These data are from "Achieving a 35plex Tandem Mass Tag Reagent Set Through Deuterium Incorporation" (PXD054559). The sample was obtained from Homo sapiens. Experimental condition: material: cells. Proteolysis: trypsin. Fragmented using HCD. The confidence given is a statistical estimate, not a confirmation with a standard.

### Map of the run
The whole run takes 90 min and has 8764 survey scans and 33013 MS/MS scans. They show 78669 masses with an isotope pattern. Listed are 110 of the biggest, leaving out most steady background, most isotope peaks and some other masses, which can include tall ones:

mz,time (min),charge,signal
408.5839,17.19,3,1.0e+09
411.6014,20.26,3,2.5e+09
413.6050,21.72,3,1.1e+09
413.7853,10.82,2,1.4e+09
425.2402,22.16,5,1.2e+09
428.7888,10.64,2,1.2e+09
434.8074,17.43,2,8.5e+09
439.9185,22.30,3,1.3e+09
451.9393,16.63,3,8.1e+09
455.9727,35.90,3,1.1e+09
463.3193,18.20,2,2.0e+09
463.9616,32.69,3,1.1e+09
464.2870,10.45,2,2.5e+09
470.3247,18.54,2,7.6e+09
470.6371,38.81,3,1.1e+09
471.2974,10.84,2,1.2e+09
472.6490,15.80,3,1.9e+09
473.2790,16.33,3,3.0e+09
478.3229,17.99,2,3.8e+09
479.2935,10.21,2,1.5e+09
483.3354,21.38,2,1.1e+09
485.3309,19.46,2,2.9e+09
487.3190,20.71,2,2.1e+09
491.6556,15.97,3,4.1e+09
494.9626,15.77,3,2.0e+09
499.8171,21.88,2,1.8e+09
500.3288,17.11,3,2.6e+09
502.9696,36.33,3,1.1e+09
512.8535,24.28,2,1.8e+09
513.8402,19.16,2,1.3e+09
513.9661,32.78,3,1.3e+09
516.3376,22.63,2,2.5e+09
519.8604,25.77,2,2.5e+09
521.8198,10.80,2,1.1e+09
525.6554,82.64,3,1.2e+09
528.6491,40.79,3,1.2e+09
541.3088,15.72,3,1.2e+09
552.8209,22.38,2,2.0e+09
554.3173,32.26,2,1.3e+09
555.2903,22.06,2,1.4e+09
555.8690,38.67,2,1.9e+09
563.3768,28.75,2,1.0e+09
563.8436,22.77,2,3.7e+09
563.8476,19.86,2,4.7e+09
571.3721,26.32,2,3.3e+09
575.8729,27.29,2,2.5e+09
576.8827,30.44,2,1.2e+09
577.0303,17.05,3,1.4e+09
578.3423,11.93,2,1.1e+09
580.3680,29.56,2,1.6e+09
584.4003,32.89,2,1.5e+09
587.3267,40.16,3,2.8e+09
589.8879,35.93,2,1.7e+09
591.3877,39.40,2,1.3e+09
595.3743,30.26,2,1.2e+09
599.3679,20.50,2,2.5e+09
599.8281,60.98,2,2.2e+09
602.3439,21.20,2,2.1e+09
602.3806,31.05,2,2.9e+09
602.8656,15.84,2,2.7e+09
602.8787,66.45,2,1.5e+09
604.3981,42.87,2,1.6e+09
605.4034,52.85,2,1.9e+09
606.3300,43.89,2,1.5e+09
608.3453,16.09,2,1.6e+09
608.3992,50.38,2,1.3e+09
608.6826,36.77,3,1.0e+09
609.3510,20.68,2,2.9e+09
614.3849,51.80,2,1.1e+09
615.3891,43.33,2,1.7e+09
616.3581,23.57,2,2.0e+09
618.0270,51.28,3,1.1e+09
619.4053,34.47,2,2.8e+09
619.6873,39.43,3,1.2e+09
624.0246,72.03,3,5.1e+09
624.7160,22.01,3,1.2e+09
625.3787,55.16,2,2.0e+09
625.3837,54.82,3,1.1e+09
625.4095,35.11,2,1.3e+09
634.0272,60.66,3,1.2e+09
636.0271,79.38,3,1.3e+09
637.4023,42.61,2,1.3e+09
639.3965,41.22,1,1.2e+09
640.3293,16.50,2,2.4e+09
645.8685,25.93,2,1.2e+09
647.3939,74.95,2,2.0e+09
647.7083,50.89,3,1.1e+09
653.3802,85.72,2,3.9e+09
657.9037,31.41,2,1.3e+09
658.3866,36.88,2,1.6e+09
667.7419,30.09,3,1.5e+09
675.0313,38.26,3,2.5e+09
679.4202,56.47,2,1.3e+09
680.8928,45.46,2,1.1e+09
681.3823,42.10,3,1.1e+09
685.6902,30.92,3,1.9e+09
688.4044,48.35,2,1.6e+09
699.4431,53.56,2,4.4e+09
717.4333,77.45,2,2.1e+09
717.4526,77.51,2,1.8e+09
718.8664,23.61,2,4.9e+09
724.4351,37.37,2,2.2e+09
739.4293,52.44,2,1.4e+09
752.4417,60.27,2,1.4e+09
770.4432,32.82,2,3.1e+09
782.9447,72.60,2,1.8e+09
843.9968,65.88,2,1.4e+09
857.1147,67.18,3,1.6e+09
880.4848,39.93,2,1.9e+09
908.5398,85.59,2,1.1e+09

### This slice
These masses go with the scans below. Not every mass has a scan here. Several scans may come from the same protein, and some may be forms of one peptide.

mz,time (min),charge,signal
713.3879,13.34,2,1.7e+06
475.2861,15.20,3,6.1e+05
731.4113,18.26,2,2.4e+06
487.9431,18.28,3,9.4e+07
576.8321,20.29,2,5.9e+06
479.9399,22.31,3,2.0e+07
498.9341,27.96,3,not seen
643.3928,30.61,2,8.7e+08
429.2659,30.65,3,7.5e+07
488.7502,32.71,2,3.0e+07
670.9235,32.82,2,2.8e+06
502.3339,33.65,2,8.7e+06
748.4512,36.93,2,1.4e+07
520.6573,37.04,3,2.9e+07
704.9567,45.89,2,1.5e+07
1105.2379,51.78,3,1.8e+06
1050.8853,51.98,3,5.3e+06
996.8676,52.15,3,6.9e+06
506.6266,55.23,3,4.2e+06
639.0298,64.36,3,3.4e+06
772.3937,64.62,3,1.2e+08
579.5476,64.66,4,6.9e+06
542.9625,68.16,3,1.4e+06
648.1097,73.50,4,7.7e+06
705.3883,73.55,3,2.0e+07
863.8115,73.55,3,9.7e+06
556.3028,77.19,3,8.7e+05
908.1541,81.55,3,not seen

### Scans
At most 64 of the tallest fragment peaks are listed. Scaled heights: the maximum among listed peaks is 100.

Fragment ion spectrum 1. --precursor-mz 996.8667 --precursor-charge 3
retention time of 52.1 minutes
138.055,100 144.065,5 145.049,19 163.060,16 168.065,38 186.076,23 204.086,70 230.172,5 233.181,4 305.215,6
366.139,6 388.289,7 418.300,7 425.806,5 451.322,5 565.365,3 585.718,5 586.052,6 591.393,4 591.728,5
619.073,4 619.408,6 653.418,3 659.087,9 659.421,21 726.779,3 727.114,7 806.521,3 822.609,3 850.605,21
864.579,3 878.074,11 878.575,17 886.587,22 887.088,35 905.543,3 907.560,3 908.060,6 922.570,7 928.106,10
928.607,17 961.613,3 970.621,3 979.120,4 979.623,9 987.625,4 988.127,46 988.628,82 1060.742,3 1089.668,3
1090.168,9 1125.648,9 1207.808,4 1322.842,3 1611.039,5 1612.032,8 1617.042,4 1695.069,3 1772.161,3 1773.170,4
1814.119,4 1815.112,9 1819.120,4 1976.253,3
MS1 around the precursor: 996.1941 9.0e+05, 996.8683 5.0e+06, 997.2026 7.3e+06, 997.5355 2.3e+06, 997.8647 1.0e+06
Annotated peaks: 138.055 ox HexNAc fragment; 144.065 ox HexNAc fragment; 168.065 ox HexNAc-2H2O; 186.076 ox HexNAc-H2O; 204.086 ox HexNAc; 305.215 intact tag; 366.139 ox HexHexNAc; 418.300 b1; 425.806 b2²⁺; 451.322 y1; 565.365 y2; 591.393 Y0³⁺; 591.728 Y0³⁺ M+1; 659.087 Y1³⁺; 659.421 Y1³⁺ M+1; 726.779 Y2³⁺; 727.114 Y2³⁺ M+1; 822.609 a2; 850.605 b2; 886.587 Y0²⁺; 887.088 Y0²⁺ M+1; 905.543 y5-NH3; 922.570 y5; 988.127 Y1²⁺; 988.628 Y1²⁺ M+1; 1060.742 b4; 1089.668 Y2²⁺; 1207.808 b5; 1772.161 Y0; 1773.170 Y0 M+1
Call: (+304.21)-LK(+304.21)PLFN(+1216.42)K(+304.21), highly likely
Source protein: Cation-dependent mannose-6-phosphate receptor (M6PR, P20645)

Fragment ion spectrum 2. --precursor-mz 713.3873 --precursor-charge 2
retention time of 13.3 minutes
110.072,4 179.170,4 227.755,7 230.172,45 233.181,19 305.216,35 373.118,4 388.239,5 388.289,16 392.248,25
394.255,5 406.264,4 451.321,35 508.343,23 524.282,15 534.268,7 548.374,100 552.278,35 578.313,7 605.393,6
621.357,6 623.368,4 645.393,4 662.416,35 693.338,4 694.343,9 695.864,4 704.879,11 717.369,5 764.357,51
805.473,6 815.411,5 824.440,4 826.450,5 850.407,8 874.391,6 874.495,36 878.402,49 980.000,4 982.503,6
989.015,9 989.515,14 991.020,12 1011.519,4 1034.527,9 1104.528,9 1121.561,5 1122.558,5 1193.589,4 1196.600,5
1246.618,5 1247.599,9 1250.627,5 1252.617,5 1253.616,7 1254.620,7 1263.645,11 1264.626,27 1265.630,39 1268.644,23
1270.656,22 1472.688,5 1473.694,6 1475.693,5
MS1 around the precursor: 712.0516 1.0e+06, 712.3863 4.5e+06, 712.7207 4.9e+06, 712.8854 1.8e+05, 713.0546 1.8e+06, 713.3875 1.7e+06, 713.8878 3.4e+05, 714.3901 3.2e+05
Annotated peaks: 305.216 intact tag; 373.118 int(C(+57.02)PD); 392.248 b1; 451.321 y1; 524.282 a2; 534.268 b2-H2O; 548.374 y2; 552.278 b2; 645.393 y3-NH3; 662.416 y3; 704.879 precursor-NH3²⁺; 764.357 b4; 850.407 a5; 874.495 y5; 878.402 b5; 1034.527 y6
Call: (+304.21)-SC(+57.02)PDNPK(+304.21), almost certain
Source protein: Zinc finger CCHC domain-containing protein 9 (ZCCHC9, Q8N567)

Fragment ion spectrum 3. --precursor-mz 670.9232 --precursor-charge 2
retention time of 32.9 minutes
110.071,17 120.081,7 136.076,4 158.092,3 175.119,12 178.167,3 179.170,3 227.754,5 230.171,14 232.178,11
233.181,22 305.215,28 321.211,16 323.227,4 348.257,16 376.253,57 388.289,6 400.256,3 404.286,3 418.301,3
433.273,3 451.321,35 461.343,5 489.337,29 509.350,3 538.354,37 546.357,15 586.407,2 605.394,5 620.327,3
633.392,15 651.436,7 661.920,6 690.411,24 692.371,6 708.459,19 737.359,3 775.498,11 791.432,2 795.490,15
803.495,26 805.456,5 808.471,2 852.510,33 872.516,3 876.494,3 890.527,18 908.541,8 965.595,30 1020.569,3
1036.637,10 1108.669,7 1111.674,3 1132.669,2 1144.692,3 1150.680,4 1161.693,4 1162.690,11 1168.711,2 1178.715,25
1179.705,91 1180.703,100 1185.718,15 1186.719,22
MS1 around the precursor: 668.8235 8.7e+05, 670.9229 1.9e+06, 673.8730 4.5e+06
Annotated peaks: 305.215 intact tag; 348.257 a1; 376.253 b1; 451.321 y1; 461.343 a2; 489.337 b2; 538.354 y2; 546.357 b3; 605.394 a4; 633.392 b4; 651.436 y3; 661.920 precursor-H2O²⁺; 690.411 b5; 708.459 y4; 775.498 a6; 795.490 y5; 803.495 b6; 852.510 y6; 872.516 b7-H2O; 890.527 b7; 965.595 y7
Call: (+304.21)-ALGSGISK(+304.21), almost certain
Source protein: Arf-GAP with Rho-GAP domain, ANK repeat and PH domain-containing protein 3 (ARAP3, Q8WWN8)

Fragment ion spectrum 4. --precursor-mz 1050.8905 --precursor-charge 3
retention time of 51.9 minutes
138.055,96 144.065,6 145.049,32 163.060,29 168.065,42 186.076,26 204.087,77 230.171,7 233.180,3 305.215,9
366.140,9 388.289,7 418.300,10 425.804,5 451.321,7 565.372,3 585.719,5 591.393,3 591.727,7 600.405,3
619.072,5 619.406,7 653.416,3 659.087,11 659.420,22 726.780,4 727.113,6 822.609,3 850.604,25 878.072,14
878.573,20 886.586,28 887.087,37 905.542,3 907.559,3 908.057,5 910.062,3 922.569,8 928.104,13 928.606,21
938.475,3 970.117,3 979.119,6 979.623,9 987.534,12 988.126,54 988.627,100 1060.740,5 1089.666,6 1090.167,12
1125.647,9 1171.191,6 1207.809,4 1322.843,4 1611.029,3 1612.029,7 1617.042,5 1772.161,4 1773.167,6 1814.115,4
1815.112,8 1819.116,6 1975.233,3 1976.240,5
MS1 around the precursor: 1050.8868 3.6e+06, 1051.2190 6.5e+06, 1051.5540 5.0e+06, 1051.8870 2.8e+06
Annotated peaks: 138.055 ox HexNAc fragment; 144.065 ox HexNAc fragment; 168.065 ox HexNAc-2H2O; 186.076 ox HexNAc-H2O; 204.087 ox HexNAc; 305.215 intact tag; 366.140 ox HexHexNAc; 418.300 b1; 425.804 b2²⁺; 451.321 y1; 591.393 Y0³⁺; 591.727 Y0³⁺ M+1; 659.087 Y1³⁺; 659.420 Y1³⁺ M+1; 726.780 Y2³⁺; 727.113 Y2³⁺ M+1; 822.609 a2; 850.604 b2; 886.586 Y0²⁺; 887.087 Y0²⁺ M+1; 905.542 y5-NH3; 922.569 y5; 988.126 Y1²⁺; 988.627 Y1²⁺ M+1; 1060.740 b4; 1089.666 Y2²⁺; 1090.167 Y2²⁺ M+1; 1207.809 b5; 1772.161 Y0; 1773.167 Y0 M+1; 1975.233 Y1; 1976.240 Y1 M+1
Call: (+304.21)-LK(+304.21)PLFN(+1378.48)K(+304.21), highly likely
Source protein: Cation-dependent mannose-6-phosphate receptor (M6PR, P20645)

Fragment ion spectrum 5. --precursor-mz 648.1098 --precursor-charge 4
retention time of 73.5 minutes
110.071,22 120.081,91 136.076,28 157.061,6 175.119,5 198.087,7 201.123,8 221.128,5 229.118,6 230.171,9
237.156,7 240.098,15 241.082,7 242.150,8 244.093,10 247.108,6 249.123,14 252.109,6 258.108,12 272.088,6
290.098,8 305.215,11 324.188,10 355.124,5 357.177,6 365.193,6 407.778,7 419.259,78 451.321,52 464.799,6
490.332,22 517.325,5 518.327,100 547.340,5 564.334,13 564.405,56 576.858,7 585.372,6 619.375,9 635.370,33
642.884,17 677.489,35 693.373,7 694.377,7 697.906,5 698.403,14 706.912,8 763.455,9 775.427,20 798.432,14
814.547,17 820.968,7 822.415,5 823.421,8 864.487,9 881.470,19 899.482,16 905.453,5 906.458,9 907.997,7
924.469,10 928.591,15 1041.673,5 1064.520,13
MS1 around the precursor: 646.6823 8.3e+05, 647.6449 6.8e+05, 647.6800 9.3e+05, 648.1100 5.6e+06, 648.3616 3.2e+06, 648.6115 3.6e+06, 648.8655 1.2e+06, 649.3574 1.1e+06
Annotated peaks: 110.071 H immonium; 201.123 int(VE-CO); 229.118 int(VE); 240.098 int(EQ-H2O); 242.150 int(LQ); 244.093 int(QD); 252.109 int(NH); 258.108 int(EQ); 272.088 int(SSD-H2O); 290.098 int(SSD); 305.215 intact tag; 357.177 int(VEQ); 365.193 int(LNH); 407.778 y4²⁺; 419.259 b1; 451.321 y1; 464.799 y5²⁺; 490.332 a2; 518.327 b2; 564.405 y2; 576.858 y7-NH3²⁺; 585.372 y7²⁺; 619.375 a3; 642.884 y8²⁺; 677.489 y3; 697.906 y9-H2O²⁺; 698.403 y9-NH3²⁺; 706.912 y9²⁺; 763.455 y10²⁺; 775.427 b4; 814.547 y4; 820.968 y11²⁺; 864.487 y12²⁺; 899.482 y13-NH3²⁺; 907.997 y13²⁺; 928.591 y5; 1041.673 y6; 1064.520 b7
Call: (+304.21)-NVEQSSDLQDQLNHLLK(+304.21), almost certain
Source protein: BLOC-1-related complex subunit 7 (BORCS7, Q96B45)

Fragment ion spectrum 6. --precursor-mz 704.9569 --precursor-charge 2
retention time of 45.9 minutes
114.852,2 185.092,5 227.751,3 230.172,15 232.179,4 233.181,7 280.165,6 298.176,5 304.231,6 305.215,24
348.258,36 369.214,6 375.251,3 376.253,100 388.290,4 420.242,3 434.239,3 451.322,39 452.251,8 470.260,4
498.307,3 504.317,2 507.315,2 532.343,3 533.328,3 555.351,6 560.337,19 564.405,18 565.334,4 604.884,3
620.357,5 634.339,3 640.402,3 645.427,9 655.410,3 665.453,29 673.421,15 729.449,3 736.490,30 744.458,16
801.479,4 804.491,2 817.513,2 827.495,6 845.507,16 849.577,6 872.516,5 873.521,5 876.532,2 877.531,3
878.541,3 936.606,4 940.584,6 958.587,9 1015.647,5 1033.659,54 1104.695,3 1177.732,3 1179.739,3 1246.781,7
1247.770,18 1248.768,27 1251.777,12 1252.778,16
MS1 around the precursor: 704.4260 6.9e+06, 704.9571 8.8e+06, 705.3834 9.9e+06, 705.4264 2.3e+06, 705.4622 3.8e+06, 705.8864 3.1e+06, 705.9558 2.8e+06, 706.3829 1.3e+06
Annotated peaks: 185.092 int(PS); 280.165 int(PSI-H2O); 298.176 int(PSI); 305.215 intact tag; 348.258 a1; 369.214 int(PSIA); 376.253 b1; 451.322 y1; 470.260 int(PSIAT); 532.343 a3; 560.337 b3; 564.405 y2; 645.427 a4; 655.410 b4-H2O; 665.453 y3; 673.421 b4; 736.490 y4; 744.458 b5; 817.513 a6; 827.495 b6-H2O; 845.507 b6; 849.577 y5; 936.606 y6; 940.584 b7-H2O; 958.587 b7; 1015.647 y7-H2O; 1033.659 y7
Call: (+304.21)-APSIATIK(+304.21), more likely than not; (+304.21)-APSLATLK(+304.21), less likely
The I/L forms fit the peaks equally well.
Source protein: Rapamycin-insensitive companion of mTOR (RICTOR, Q6R327) (or a close relative)

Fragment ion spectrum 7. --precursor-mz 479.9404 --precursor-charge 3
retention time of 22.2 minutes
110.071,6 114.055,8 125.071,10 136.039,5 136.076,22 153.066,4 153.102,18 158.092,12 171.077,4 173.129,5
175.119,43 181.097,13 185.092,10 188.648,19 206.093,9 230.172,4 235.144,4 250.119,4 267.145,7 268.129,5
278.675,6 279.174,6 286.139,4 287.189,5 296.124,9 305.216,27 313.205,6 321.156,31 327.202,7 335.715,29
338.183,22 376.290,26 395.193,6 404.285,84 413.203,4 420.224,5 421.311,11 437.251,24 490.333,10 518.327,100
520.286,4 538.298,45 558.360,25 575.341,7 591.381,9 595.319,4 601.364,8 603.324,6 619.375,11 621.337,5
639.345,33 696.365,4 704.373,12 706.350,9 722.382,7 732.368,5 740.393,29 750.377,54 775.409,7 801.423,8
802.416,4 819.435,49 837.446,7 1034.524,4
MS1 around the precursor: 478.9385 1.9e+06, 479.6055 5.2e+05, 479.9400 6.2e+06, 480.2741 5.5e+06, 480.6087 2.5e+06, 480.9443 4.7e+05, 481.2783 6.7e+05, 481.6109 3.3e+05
Annotated peaks: 136.076 Y immonium; 153.102 int(PT(-18.01)-CO); 158.092 y1-NH3; 175.119 y1; 181.097 int(PT(-18.01)); 185.092 int(T(-18.01)T); 268.129 int(T(-18.01)TT-H2O); 286.139 int(T(-18.01)TT); 305.216 intact tag; 321.156 y2-NH3; 338.183 y2; 376.290 a1; 404.285 b1; 420.224 y3-NH3; 437.251 y3; 490.333 a2; 518.327 b2; 520.286 y4-H2O; 538.298 y4; 591.381 a3; 601.364 b3-H2O; 619.375 b3; 621.337 y5-H2O; 639.345 y5; 704.373 y6-H2O; 722.382 y6; 801.423 y7-H2O; 802.416 y7-NH3; 819.435 y7; 1034.524 y9
Call: (+304.21)-VNTPT(-18.01)TTVYR, about even; (+304.21)-VNTPTT(-18.01)TVYR, less likely
Too few site-determining ions to place the modification firmly.
Source protein: Threonine--tRNA ligase 1, cytoplasmic (TARS1, P26639)

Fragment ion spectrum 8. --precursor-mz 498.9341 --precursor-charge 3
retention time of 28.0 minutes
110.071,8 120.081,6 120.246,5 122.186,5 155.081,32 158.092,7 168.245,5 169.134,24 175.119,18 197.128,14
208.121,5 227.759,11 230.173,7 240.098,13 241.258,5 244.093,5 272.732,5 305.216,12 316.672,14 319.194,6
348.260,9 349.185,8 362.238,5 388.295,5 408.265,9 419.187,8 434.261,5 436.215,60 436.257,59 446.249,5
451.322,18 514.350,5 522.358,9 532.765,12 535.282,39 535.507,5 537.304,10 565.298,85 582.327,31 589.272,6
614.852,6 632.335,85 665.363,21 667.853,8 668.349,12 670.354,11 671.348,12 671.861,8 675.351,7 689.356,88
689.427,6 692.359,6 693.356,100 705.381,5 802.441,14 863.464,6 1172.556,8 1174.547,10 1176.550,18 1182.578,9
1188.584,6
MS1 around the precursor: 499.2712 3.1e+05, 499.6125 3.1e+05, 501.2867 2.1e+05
Annotated peaks: 155.081 int(GP); 158.092 y1-NH3; 169.134 int(PV-CO); 175.119 y1; 197.128 int(PV); 305.216 intact tag; 316.672 y6²⁺; 349.185 y3; 408.265 a1; 419.187 y4-NH3; 436.215 y4; 436.257 b1; 535.282 y5; 537.304 a2; 565.298 b2; 632.335 y6; 665.363 a3; 671.348 y7-H2O; 675.351 b3-H2O; 689.356 y7; 693.356 b3; 802.441 y8; 863.464 b5
Call: (+304.21)-MEQIGPVSSSR, almost certain
Source protein: Isoform 3 of Elongator complex protein 4 (ELP4, Q96EB1-3)

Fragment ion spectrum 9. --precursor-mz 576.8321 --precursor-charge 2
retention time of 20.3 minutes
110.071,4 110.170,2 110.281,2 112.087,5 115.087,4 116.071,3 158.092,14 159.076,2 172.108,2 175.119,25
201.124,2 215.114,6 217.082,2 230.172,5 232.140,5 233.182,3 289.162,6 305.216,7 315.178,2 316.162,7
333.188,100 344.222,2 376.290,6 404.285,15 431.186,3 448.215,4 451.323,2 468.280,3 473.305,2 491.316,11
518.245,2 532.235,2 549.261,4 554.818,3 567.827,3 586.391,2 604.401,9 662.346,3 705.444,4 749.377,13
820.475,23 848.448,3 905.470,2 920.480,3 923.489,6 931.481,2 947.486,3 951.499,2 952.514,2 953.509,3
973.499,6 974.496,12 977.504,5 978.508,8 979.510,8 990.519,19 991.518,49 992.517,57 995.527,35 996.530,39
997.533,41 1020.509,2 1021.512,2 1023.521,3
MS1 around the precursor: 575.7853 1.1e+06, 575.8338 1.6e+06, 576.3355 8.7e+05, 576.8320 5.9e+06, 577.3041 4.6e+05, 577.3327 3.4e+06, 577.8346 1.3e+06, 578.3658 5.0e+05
Annotated peaks: 112.087 R-NH3 immonium; 158.092 y1-NH3; 159.076 int(TG); 175.119 y1; 201.124 int(SL); 215.114 y2-NH3; 217.082 int(TD); 232.140 y2; 305.216 intact tag; 315.178 y3-H2O; 316.162 y3-NH3; 333.188 y3; 376.290 a1; 404.285 b1; 431.186 y4-NH3; 448.215 y4; 473.305 b2-H2O; 491.316 b2; 532.235 y5-NH3; 549.261 y5; 567.827 precursor-H2O²⁺; 586.391 b3-H2O; 604.401 b3; 662.346 y6; 705.444 b4; 749.377 y7; 820.475 b5
Call: (+304.21)-VSLTDTGR, almost certain
Source protein: Type-1 angiotensin II receptor-associated protein (AGTRAP, Q6RW13)

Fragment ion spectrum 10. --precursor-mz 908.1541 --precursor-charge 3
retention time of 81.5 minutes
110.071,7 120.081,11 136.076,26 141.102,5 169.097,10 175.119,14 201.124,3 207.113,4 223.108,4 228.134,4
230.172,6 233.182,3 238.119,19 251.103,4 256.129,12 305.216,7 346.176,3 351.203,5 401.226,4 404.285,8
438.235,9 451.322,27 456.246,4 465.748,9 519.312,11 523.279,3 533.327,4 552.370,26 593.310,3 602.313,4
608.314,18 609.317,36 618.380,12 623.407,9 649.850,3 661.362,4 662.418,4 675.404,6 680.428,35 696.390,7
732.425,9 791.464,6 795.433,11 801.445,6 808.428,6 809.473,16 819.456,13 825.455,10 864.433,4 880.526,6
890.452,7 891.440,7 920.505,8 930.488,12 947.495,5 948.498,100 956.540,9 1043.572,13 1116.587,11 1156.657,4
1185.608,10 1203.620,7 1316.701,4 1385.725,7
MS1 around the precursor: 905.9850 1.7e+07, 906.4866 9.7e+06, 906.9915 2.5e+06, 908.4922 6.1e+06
Annotated peaks: 120.081 F immonium; 136.076 Y immonium; 141.102 int(PA-CO); 169.097 int(PA); 201.124 int(SL); 223.108 int(SY-CO); 238.119 int(PAS-H2O); 251.103 int(SY); 256.129 int(PAS); 305.216 intact tag; 404.285 b1; 451.322 y1; 456.246 int(PASLS); 519.312 b2; 552.370 y2; 618.380 b3; 623.407 y3; 662.418 y4-H2O; 675.404 b4; 680.428 y4; 732.425 b5; 791.464 y5-H2O; 795.433 y12-NH3²⁺; 801.445 b6-H2O; 809.473 y5; 819.456 b6; 920.505 a7; 930.488 b7-H2O; 948.498 b7; 956.540 y6; 1043.572 y7; 1116.587 b9; 1156.657 y8; 1185.608 b10-H2O; 1203.620 b10; 1316.701 b11; 1385.725 b12-H2O
Call: (+304.21)-VDVGGSEPASLSYLSFEGATK(+304.21), almost certain
Source protein: Exosome complex component RRP40 (EXOSC3, Q9NQT5)

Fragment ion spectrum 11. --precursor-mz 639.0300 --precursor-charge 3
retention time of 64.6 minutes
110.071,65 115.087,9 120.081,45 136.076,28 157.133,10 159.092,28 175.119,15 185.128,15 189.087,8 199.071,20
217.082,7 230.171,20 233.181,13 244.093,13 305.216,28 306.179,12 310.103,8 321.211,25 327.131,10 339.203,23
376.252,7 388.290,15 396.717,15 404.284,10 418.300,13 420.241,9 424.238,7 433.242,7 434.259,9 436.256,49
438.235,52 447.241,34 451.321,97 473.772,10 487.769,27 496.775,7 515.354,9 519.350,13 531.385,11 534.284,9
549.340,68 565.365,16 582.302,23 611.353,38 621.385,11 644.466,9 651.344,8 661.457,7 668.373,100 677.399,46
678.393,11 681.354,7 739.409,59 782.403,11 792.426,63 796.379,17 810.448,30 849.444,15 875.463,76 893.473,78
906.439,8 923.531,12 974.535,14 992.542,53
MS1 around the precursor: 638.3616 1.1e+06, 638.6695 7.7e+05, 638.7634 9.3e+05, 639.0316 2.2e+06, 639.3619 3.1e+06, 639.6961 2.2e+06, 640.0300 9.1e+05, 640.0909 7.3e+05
Annotated peaks: 157.133 int(LA-CO); 185.128 int(LA); 189.087 int(DT-CO); 199.071 int(DT-H2O); 217.082 int(DT); 244.093 int(QD); 305.216 intact tag; 306.179 y2²⁺; 436.256 b1; 451.321 y1; 549.340 b2; 611.353 y2; 651.344 y3-NH3; 668.373 y3; 677.399 b3; 739.409 y4; 792.426 b4; 810.448 y5; 875.463 b5-H2O; 893.473 b5; 923.531 y6; 974.535 b6-H2O; 992.542 b6
Call: (+304.21)-MLQDTVLAAGC(+57.02)K(+304.21), almost certain
Source protein: DNA-directed RNA polymerase III subunit RPC5 (POLR3E, Q9NVU0)

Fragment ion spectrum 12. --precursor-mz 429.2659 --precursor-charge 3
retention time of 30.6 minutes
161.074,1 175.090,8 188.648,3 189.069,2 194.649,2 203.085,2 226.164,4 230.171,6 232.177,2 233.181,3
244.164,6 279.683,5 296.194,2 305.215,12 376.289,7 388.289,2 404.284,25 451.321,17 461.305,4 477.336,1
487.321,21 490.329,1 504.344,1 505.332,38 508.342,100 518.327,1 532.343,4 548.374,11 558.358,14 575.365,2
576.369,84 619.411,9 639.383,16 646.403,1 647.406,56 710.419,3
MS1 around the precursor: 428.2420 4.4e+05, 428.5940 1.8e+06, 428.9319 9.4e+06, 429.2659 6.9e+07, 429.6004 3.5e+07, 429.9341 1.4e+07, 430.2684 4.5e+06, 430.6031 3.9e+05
Annotated peaks: 161.074 int(MG-CO); 175.090 int(AM-CO); 189.069 int(MG); 203.085 int(AM); 226.164 y1²⁺; 305.215 intact tag; 376.289 a1; 404.284 b1; 451.321 y1; 477.336 a2; 487.321 b2-H2O; 490.329 y2-H2O; 505.332 b2; 508.342 y2; 548.374 a3; 558.358 b3-H2O; 576.369 b3; 619.411 a4; 639.383 y3; 647.406 b4; 710.419 y4
Call: (+304.21)-VTAAMGK(+304.21), almost certain
Source protein: Large ribosomal subunit protein eL27 (RPL27, P61353)

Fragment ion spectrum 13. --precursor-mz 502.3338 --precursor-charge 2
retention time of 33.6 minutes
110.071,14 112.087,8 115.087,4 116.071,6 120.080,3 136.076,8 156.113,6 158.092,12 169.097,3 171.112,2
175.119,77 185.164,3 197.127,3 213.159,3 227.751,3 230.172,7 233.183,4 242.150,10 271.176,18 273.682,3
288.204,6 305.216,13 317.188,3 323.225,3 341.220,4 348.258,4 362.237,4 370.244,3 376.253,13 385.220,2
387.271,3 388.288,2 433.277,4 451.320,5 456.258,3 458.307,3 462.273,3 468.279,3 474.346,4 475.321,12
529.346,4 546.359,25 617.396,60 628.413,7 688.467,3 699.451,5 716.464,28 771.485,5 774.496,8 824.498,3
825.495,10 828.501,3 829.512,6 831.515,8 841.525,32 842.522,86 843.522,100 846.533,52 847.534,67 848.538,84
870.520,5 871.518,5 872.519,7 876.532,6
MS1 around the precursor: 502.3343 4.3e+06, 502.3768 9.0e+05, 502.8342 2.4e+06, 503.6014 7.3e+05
Annotated peaks: none made
Call: no reliable match

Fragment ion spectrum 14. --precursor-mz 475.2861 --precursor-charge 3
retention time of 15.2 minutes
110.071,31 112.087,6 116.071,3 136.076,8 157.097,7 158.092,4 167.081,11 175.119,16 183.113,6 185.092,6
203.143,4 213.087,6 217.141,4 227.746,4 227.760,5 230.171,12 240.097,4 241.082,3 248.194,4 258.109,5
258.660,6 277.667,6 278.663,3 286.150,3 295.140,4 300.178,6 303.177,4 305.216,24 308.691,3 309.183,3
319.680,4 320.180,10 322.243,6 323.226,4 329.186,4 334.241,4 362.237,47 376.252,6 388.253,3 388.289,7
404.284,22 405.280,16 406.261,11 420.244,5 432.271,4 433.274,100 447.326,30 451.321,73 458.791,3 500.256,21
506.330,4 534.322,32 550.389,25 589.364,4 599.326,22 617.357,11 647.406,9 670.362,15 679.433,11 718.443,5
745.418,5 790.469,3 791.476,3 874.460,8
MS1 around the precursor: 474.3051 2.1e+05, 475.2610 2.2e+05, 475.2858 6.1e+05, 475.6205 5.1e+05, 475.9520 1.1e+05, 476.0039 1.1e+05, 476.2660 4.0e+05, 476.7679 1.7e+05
Annotated peaks: 305.216 intact tag; 405.280 a1; 433.274 b1; 451.321 y1; 550.389 y2; 589.364 a3; 617.357 b3; 679.433 y3; 745.418 b4; 790.469 y4-NH3; 874.460 b5
Call: (+304.21)-QPSQEVK(+304.21), highly likely
Source protein: Histone acetyltransferase p300 (EP300, Q09472)

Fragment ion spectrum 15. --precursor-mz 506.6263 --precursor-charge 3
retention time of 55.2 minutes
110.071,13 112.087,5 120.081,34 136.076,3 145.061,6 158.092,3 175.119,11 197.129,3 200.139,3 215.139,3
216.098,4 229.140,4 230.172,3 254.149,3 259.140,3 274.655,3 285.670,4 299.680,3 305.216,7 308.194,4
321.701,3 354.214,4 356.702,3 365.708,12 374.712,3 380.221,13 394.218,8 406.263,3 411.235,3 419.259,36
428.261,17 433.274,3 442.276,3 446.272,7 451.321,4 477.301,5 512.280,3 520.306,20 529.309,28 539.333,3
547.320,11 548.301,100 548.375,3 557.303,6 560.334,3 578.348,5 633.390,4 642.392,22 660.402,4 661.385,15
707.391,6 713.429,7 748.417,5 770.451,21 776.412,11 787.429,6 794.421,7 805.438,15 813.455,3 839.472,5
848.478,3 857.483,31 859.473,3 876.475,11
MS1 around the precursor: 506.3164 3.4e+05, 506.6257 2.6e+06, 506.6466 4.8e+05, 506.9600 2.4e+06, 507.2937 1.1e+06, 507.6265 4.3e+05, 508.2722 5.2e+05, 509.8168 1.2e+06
Annotated peaks: 112.087 R-NH3 immonium; 145.061 int(SG); 158.092 y1-NH3; 175.119 y1; 197.129 int(LT(-18.01)); 215.139 int(LT); 216.098 int(SGA); 254.149 int(GLT(-18.01)); 305.216 intact tag; 321.701 y6²⁺; 354.214 y3-NH3; 411.235 y4-NH3; 419.259 b1; 428.261 y4; 512.280 y5-NH3; 520.306 a2; 529.309 y5; 548.301 b2; 633.390 a3; 642.392 y6; 661.385 b3; 713.429 y7; 748.417 b4; 770.451 y8; 787.429 b5-H2O; 805.438 b5; 839.472 y9-H2O; 848.478 a6; 857.483 y9; 876.475 b6
Call: (+304.21)-NELSGALTGLT(-18.01)R, about even; (+304.21)-NELSGALT(-18.01)GLTR, less likely
Too few site-determining ions to place the modification firmly.
Source protein: Threonine--tRNA ligase 1, cytoplasmic (TARS1, P26639), if the peptide is right

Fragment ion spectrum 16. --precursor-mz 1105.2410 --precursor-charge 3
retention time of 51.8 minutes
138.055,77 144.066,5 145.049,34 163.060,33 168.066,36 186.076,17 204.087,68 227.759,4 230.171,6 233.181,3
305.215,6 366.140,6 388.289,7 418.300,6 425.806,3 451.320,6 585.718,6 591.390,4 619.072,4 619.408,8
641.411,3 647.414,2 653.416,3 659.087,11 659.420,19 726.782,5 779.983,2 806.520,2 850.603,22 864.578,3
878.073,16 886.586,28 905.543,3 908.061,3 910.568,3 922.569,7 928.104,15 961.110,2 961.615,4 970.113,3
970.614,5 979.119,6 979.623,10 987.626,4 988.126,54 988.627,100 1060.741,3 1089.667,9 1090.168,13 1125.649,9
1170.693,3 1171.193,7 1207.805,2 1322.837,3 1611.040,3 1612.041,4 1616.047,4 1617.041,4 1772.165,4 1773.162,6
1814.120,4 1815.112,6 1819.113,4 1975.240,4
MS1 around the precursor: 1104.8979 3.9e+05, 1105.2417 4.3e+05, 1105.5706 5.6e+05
Annotated peaks: 138.055 ox HexNAc fragment; 144.066 ox HexNAc fragment; 168.066 ox HexNAc-2H2O; 186.076 ox HexNAc-H2O; 204.087 ox HexNAc; 305.215 intact tag; 366.140 ox HexHexNAc; 418.300 b1; 425.806 b2²⁺; 451.320 y1; 591.390 Y0³⁺; 659.087 Y1³⁺; 659.420 Y1³⁺ M+1; 726.782 Y2³⁺; 850.603 b2; 886.586 Y0²⁺; 905.543 y5-NH3; 922.569 y5; 988.126 Y1²⁺; 988.627 Y1²⁺ M+1; 1060.741 b4; 1089.667 Y2²⁺; 1090.168 Y2²⁺ M+1; 1170.693 Y3²⁺; 1171.193 Y3²⁺ M+1; 1207.805 b5; 1772.165 Y0; 1773.162 Y0 M+1; 1975.240 Y1
Call: (+304.21)-LK(+304.21)PLFN(+1540.53)K(+304.21) via the M+1 peak, highly likely
Source protein: Cation-dependent mannose-6-phosphate receptor (M6PR, P20645)

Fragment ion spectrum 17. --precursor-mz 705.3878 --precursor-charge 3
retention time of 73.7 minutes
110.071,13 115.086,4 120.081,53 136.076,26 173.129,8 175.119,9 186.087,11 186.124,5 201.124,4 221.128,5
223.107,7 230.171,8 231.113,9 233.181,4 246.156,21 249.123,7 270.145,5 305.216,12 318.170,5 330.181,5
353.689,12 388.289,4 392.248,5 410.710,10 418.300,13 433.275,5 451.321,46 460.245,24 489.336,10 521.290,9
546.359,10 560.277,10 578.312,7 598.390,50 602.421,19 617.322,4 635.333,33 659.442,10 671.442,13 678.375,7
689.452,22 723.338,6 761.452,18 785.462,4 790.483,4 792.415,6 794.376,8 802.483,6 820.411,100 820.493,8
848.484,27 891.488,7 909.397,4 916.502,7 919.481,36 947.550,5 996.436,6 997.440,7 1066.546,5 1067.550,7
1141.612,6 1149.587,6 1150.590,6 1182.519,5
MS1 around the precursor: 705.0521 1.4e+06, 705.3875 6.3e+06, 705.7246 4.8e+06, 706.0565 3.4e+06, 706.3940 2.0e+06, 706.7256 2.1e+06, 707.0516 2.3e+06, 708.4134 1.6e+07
Annotated peaks: 120.081 F immonium; 136.076 Y immonium; 173.129 int(TV-CO); 186.087 int(AN); 201.124 int(TV); 221.128 int(FT-CO); 231.113 int(FT-H2O); 249.123 int(FT); 305.216 intact tag; 392.248 b1; 451.321 y1; 521.290 b2; 578.312 b3; 598.390 y2; 617.322 b4-H2O; 635.333 b4; 761.452 y3; 792.415 a6; 820.411 b6; 848.484 y4; 891.488 a7; 919.481 b7; 947.550 y5; 1066.546 b8; 1149.587 b9-H2O; 1150.590 b9-H2O M+1
Call: (+304.21)-SEGGANVFTVSYFK(+304.21), almost certain
Source protein: Aspartate--tRNA ligase, cytoplasmic (DARS1, P14868)

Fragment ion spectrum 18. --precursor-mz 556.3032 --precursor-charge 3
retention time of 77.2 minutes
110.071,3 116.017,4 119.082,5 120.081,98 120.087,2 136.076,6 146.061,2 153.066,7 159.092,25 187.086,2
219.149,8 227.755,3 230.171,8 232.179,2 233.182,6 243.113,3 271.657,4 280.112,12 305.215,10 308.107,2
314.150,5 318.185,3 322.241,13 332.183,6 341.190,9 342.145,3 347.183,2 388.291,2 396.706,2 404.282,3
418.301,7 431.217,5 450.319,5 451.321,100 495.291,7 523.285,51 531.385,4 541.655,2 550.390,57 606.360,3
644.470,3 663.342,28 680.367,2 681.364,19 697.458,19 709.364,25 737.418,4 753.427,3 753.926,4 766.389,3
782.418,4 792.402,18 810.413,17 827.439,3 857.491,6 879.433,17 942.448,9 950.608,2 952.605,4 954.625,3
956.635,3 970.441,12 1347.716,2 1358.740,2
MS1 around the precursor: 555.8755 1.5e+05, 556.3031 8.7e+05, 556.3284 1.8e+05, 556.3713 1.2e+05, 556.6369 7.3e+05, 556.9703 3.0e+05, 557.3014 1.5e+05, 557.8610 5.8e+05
Annotated peaks: 120.081 F immonium; 159.092 W immonium; 280.112 int(C(+57.02)F-CO); 305.215 intact tag; 308.107 int(C(+57.02)F); 451.321 y1; 495.291 a1; 523.285 b1; 550.390 y2; 681.364 a2; 697.458 y3; 709.364 b2; 782.418 a3; 792.402 b3-H2O; 810.413 b3; 857.491 y4; 942.448 a4; 970.441 b4
Call: (+304.21)-W(+31.99)WTC(+57.02)FVK(+304.21), highly likely
Source protein: Actin-related protein 2/3 complex subunit 3 (ARPC3, O15145)

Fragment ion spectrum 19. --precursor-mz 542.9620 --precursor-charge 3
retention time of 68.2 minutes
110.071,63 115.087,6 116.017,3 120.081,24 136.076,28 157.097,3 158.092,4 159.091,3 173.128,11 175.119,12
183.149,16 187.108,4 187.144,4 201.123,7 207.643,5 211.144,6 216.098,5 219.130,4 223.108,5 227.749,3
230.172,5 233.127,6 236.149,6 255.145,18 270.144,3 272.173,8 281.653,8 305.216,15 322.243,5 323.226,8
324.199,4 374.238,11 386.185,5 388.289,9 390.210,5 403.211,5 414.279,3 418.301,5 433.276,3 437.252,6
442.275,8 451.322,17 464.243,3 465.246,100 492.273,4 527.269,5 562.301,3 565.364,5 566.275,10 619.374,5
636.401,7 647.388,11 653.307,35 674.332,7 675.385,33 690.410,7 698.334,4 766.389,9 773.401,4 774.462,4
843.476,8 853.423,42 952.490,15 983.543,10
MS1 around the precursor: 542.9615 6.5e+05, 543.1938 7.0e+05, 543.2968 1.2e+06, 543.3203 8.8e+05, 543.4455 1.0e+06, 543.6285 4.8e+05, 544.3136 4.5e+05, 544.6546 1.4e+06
Annotated peaks: 136.076 Y immonium; 158.092 y1-NH3; 173.128 int(SL-CO); 175.119 y1; 183.149 int(PL-CO); 187.108 int(VS); 201.123 int(SL); 211.144 int(PL); 255.145 y2-NH3; 272.173 y2; 305.216 intact tag; 386.185 y3-NH3; 403.211 y3; 437.252 a1; 465.246 b1; 562.301 b2; 566.275 y4; 647.388 a3; 653.307 y5; 675.385 b3; 766.389 y6; 843.476 b5-H2O; 853.423 y7; 952.490 y8
Call: (+304.21)-C(+57.02)PLVSLSYMPR, almost certain
Source protein: E3 ubiquitin-protein ligase RFWD3 (RFWD3, Q6PCD5)

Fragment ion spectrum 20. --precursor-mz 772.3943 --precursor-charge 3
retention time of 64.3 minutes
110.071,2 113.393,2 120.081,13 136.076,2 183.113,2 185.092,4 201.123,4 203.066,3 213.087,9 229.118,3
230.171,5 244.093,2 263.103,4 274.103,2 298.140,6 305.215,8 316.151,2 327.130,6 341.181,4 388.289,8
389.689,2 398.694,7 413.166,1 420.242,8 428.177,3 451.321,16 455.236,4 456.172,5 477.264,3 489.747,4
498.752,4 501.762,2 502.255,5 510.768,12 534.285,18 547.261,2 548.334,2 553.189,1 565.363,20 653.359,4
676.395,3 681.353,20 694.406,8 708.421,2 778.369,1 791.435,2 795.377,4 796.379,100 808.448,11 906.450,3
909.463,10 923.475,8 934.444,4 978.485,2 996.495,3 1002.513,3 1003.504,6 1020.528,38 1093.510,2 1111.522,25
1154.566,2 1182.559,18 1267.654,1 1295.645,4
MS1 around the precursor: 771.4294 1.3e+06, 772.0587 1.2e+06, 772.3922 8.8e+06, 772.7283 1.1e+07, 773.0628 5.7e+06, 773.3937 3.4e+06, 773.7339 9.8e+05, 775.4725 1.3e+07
Annotated peaks: 120.081 F immonium; 183.113 int(LS-H2O); 185.092 int(PD-CO); 201.123 int(LS); 203.066 int(SD); 213.087 int(PD); 229.118 int(DL); 244.093 int(NE); 263.103 int(FD); 274.103 int(SDA); 298.140 int(DLS-H2O); 305.215 intact tag; 316.151 int(DLS); 327.130 int(PDN); 420.242 b1; 451.321 y1; 456.172 int(PDNE); 477.264 b2; 501.762 y6-H2O²⁺; 502.255 y6-NH3²⁺; 510.768 y6²⁺; 534.285 b3; 548.334 y2-NH3; 565.363 y2; 653.359 a4; 676.395 y3-H2O; 681.353 b4; 694.406 y3; 778.369 b5-H2O; 796.379 b5; 808.448 y4; 906.450 y5-NH3; 909.463 b6; 923.475 y5; 978.485 b7-H2O; 996.495 b7; 1002.513 y6-H2O; 1003.504 y6-NH3; 1020.528 y6; 1093.510 b8-H2O; 1111.522 b8; 1154.566 a9; 1182.559 b9; 1267.654 a10; 1295.645 b10
Call: (+304.21)-DGGFDLSDALPDNENK(+304.21), almost certain
Source protein: CD99 antigen (CD99, P14209)

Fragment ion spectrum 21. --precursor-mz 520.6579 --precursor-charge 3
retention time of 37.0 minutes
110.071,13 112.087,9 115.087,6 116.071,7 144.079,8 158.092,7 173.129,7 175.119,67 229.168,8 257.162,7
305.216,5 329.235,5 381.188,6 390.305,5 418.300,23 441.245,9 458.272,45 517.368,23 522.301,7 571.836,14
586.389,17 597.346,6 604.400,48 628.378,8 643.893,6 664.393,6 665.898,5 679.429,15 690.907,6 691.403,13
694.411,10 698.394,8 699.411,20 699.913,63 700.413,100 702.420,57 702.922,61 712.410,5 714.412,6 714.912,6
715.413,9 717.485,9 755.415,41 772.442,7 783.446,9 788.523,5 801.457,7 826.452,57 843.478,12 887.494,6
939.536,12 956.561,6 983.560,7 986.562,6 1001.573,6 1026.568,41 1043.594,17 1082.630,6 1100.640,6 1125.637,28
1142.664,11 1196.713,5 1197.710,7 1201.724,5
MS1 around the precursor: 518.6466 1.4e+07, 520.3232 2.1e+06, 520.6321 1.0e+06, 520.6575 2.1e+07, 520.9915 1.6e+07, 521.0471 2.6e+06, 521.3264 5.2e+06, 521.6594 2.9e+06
Annotated peaks: 112.087 R-NH3 immonium; 158.092 y1-NH3; 175.119 y1; 257.162 y2-NH3; 305.216 intact tag; 390.305 a1; 418.300 b1; 441.245 y4-NH3; 458.272 y4; 517.368 b2; 522.301 y10²⁺; 571.836 y11²⁺; 586.389 b3-H2O; 597.346 y5-NH3; 604.400 b3; 643.893 b10²⁺; 698.394 y6-NH3; 715.413 y6; 717.485 b4; 755.415 y7-NH3; 772.442 y7; 788.523 b5; 826.452 y8-NH3; 843.478 y8; 939.536 y9-NH3; 956.561 y9; 1026.568 y10-NH3; 1043.594 y10; 1125.637 y11-NH3; 1142.664 y11
Call: (+304.21)-LVSIAGTRPSVR, almost certain
Source protein: Isoform 3 of Elongator complex protein 4 (ELP4, Q96EB1-3) (or a close relative)

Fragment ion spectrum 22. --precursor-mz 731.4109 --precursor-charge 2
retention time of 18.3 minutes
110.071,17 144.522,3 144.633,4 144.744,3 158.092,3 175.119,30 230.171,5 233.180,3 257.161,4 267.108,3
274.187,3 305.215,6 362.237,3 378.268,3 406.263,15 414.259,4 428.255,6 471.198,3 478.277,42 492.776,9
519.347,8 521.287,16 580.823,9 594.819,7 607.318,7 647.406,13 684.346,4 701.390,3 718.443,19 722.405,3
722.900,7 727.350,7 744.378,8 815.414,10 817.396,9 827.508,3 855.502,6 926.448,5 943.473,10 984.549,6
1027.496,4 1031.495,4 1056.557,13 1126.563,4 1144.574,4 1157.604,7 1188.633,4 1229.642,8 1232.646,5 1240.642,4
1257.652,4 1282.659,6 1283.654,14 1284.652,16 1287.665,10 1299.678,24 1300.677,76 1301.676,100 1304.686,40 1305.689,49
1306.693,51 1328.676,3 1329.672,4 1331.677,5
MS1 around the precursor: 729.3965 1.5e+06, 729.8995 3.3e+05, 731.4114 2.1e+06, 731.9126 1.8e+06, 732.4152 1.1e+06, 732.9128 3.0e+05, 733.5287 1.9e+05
Annotated peaks: 110.071 H immonium; 158.092 y1-NH3; 175.119 y1; 257.161 y2-NH3; 274.187 y2; 305.215 intact tag; 378.268 a1; 406.263 b1; 428.255 b5²⁺; 471.198 int(HEGF); 478.277 y4; 492.776 b6²⁺; 519.347 b2; 521.287 b7²⁺; 594.819 b8²⁺; 607.318 y5; 647.406 b3; 718.443 b4; 722.405 precursor-H2O²⁺; 722.900 precursor-NH3²⁺; 727.350 y6-NH3; 744.378 y6; 815.414 y7; 827.508 a5; 855.502 b5; 926.448 y8-NH3; 943.473 y8; 984.549 b6; 1056.557 y9; 1188.633 b8
Call: (+304.21)-TIQAHEGFVR, almost certain
Source protein: DDB1- and CUL4-associated factor 13 (DCAF13, Q9NV06)

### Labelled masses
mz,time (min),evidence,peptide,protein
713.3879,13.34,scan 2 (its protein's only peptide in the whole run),(+304.21)-SC(+57.02)PDNPK(+304.21),ZCCHC9 (rests on one peptide)
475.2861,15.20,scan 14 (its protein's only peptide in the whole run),(+304.21)-QPSQEVK(+304.21),EP300 (rests on one peptide)
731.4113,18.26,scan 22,(+304.21)-TIQAHEGFVR,DCAF13
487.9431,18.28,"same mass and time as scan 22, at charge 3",(+304.21)-TIQAHEGFVR,DCAF13
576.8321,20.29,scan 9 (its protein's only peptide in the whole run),(+304.21)-VSLTDTGR,AGTRAP (rests on one peptide)
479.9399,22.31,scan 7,(+304.21)-VNTPT(-18.01)TTVYR (site uncertain),TARS1
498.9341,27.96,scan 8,(+304.21)-MEQIGPVSSSR,ELP4
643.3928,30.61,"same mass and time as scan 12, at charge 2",(+304.21)-VTAAMGK(+304.21),RPL27
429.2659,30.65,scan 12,(+304.21)-VTAAMGK(+304.21),RPL27
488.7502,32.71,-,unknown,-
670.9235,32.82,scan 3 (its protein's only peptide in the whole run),(+304.21)-ALGSGISK(+304.21),ARAP3 (rests on one peptide)
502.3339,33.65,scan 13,unknown,-
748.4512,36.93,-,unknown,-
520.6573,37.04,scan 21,(+304.21)-LVSIAGTRPSVR,ELP4 (or a close relative)
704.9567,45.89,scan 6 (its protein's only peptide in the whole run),(+304.21)-APSIATIK(+304.21) (I or L uncertain),RICTOR (or a close relative) (rests on one peptide)
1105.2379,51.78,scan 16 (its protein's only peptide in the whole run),(+304.21)-LK(+304.21)PLFN(+1540.53)K(+304.21) via the M+1 peak,M6PR (rests on one peptide)
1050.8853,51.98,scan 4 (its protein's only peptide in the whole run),(+304.21)-LK(+304.21)PLFN(+1378.48)K(+304.21),M6PR (rests on one peptide)
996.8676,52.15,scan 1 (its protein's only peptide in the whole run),(+304.21)-LK(+304.21)PLFN(+1216.42)K(+304.21),M6PR (rests on one peptide)
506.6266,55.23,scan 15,(+304.21)-NELSGALTGLT(-18.01)R (uncertain),"TARS1, if the peptide is right"
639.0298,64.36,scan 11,(+304.21)-MLQDTVLAAGC(+57.02)K(+304.21),POLR3E
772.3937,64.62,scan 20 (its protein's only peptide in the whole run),(+304.21)-DGGFDLSDALPDNENK(+304.21),CD99 (rests on one peptide)
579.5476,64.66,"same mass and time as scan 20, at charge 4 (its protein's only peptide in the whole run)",(+304.21)-DGGFDLSDALPDNENK(+304.21),CD99 (rests on one peptide)
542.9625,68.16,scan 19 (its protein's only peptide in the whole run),(+304.21)-C(+57.02)PLVSLSYMPR,RFWD3 (rests on one peptide)
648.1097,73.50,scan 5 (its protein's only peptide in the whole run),(+304.21)-NVEQSSDLQDQLNHLLK(+304.21),BORCS7 (rests on one peptide)
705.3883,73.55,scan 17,(+304.21)-SEGGANVFTVSYFK(+304.21),DARS1
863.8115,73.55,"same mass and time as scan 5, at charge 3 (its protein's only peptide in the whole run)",(+304.21)-NVEQSSDLQDQLNHLLK(+304.21),BORCS7 (rests on one peptide)
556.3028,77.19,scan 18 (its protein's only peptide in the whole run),(+304.21)-W(+31.99)WTC(+57.02)FVK(+304.21),ARPC3 (rests on one peptide)
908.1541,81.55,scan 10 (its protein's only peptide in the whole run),(+304.21)-VDVGGSEPASLSYLSFEGATK(+304.21),EXOSC3 (rests on one peptide)

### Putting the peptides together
- Scans 8 and 21: 2 peptides of Isoform 3 of Elongator complex protein 4 (ELP4, Q96EB1-3). These scans cover residues 46-57 and 170-180 of its 476 residues. 1 of the peptides could also come from a close relative.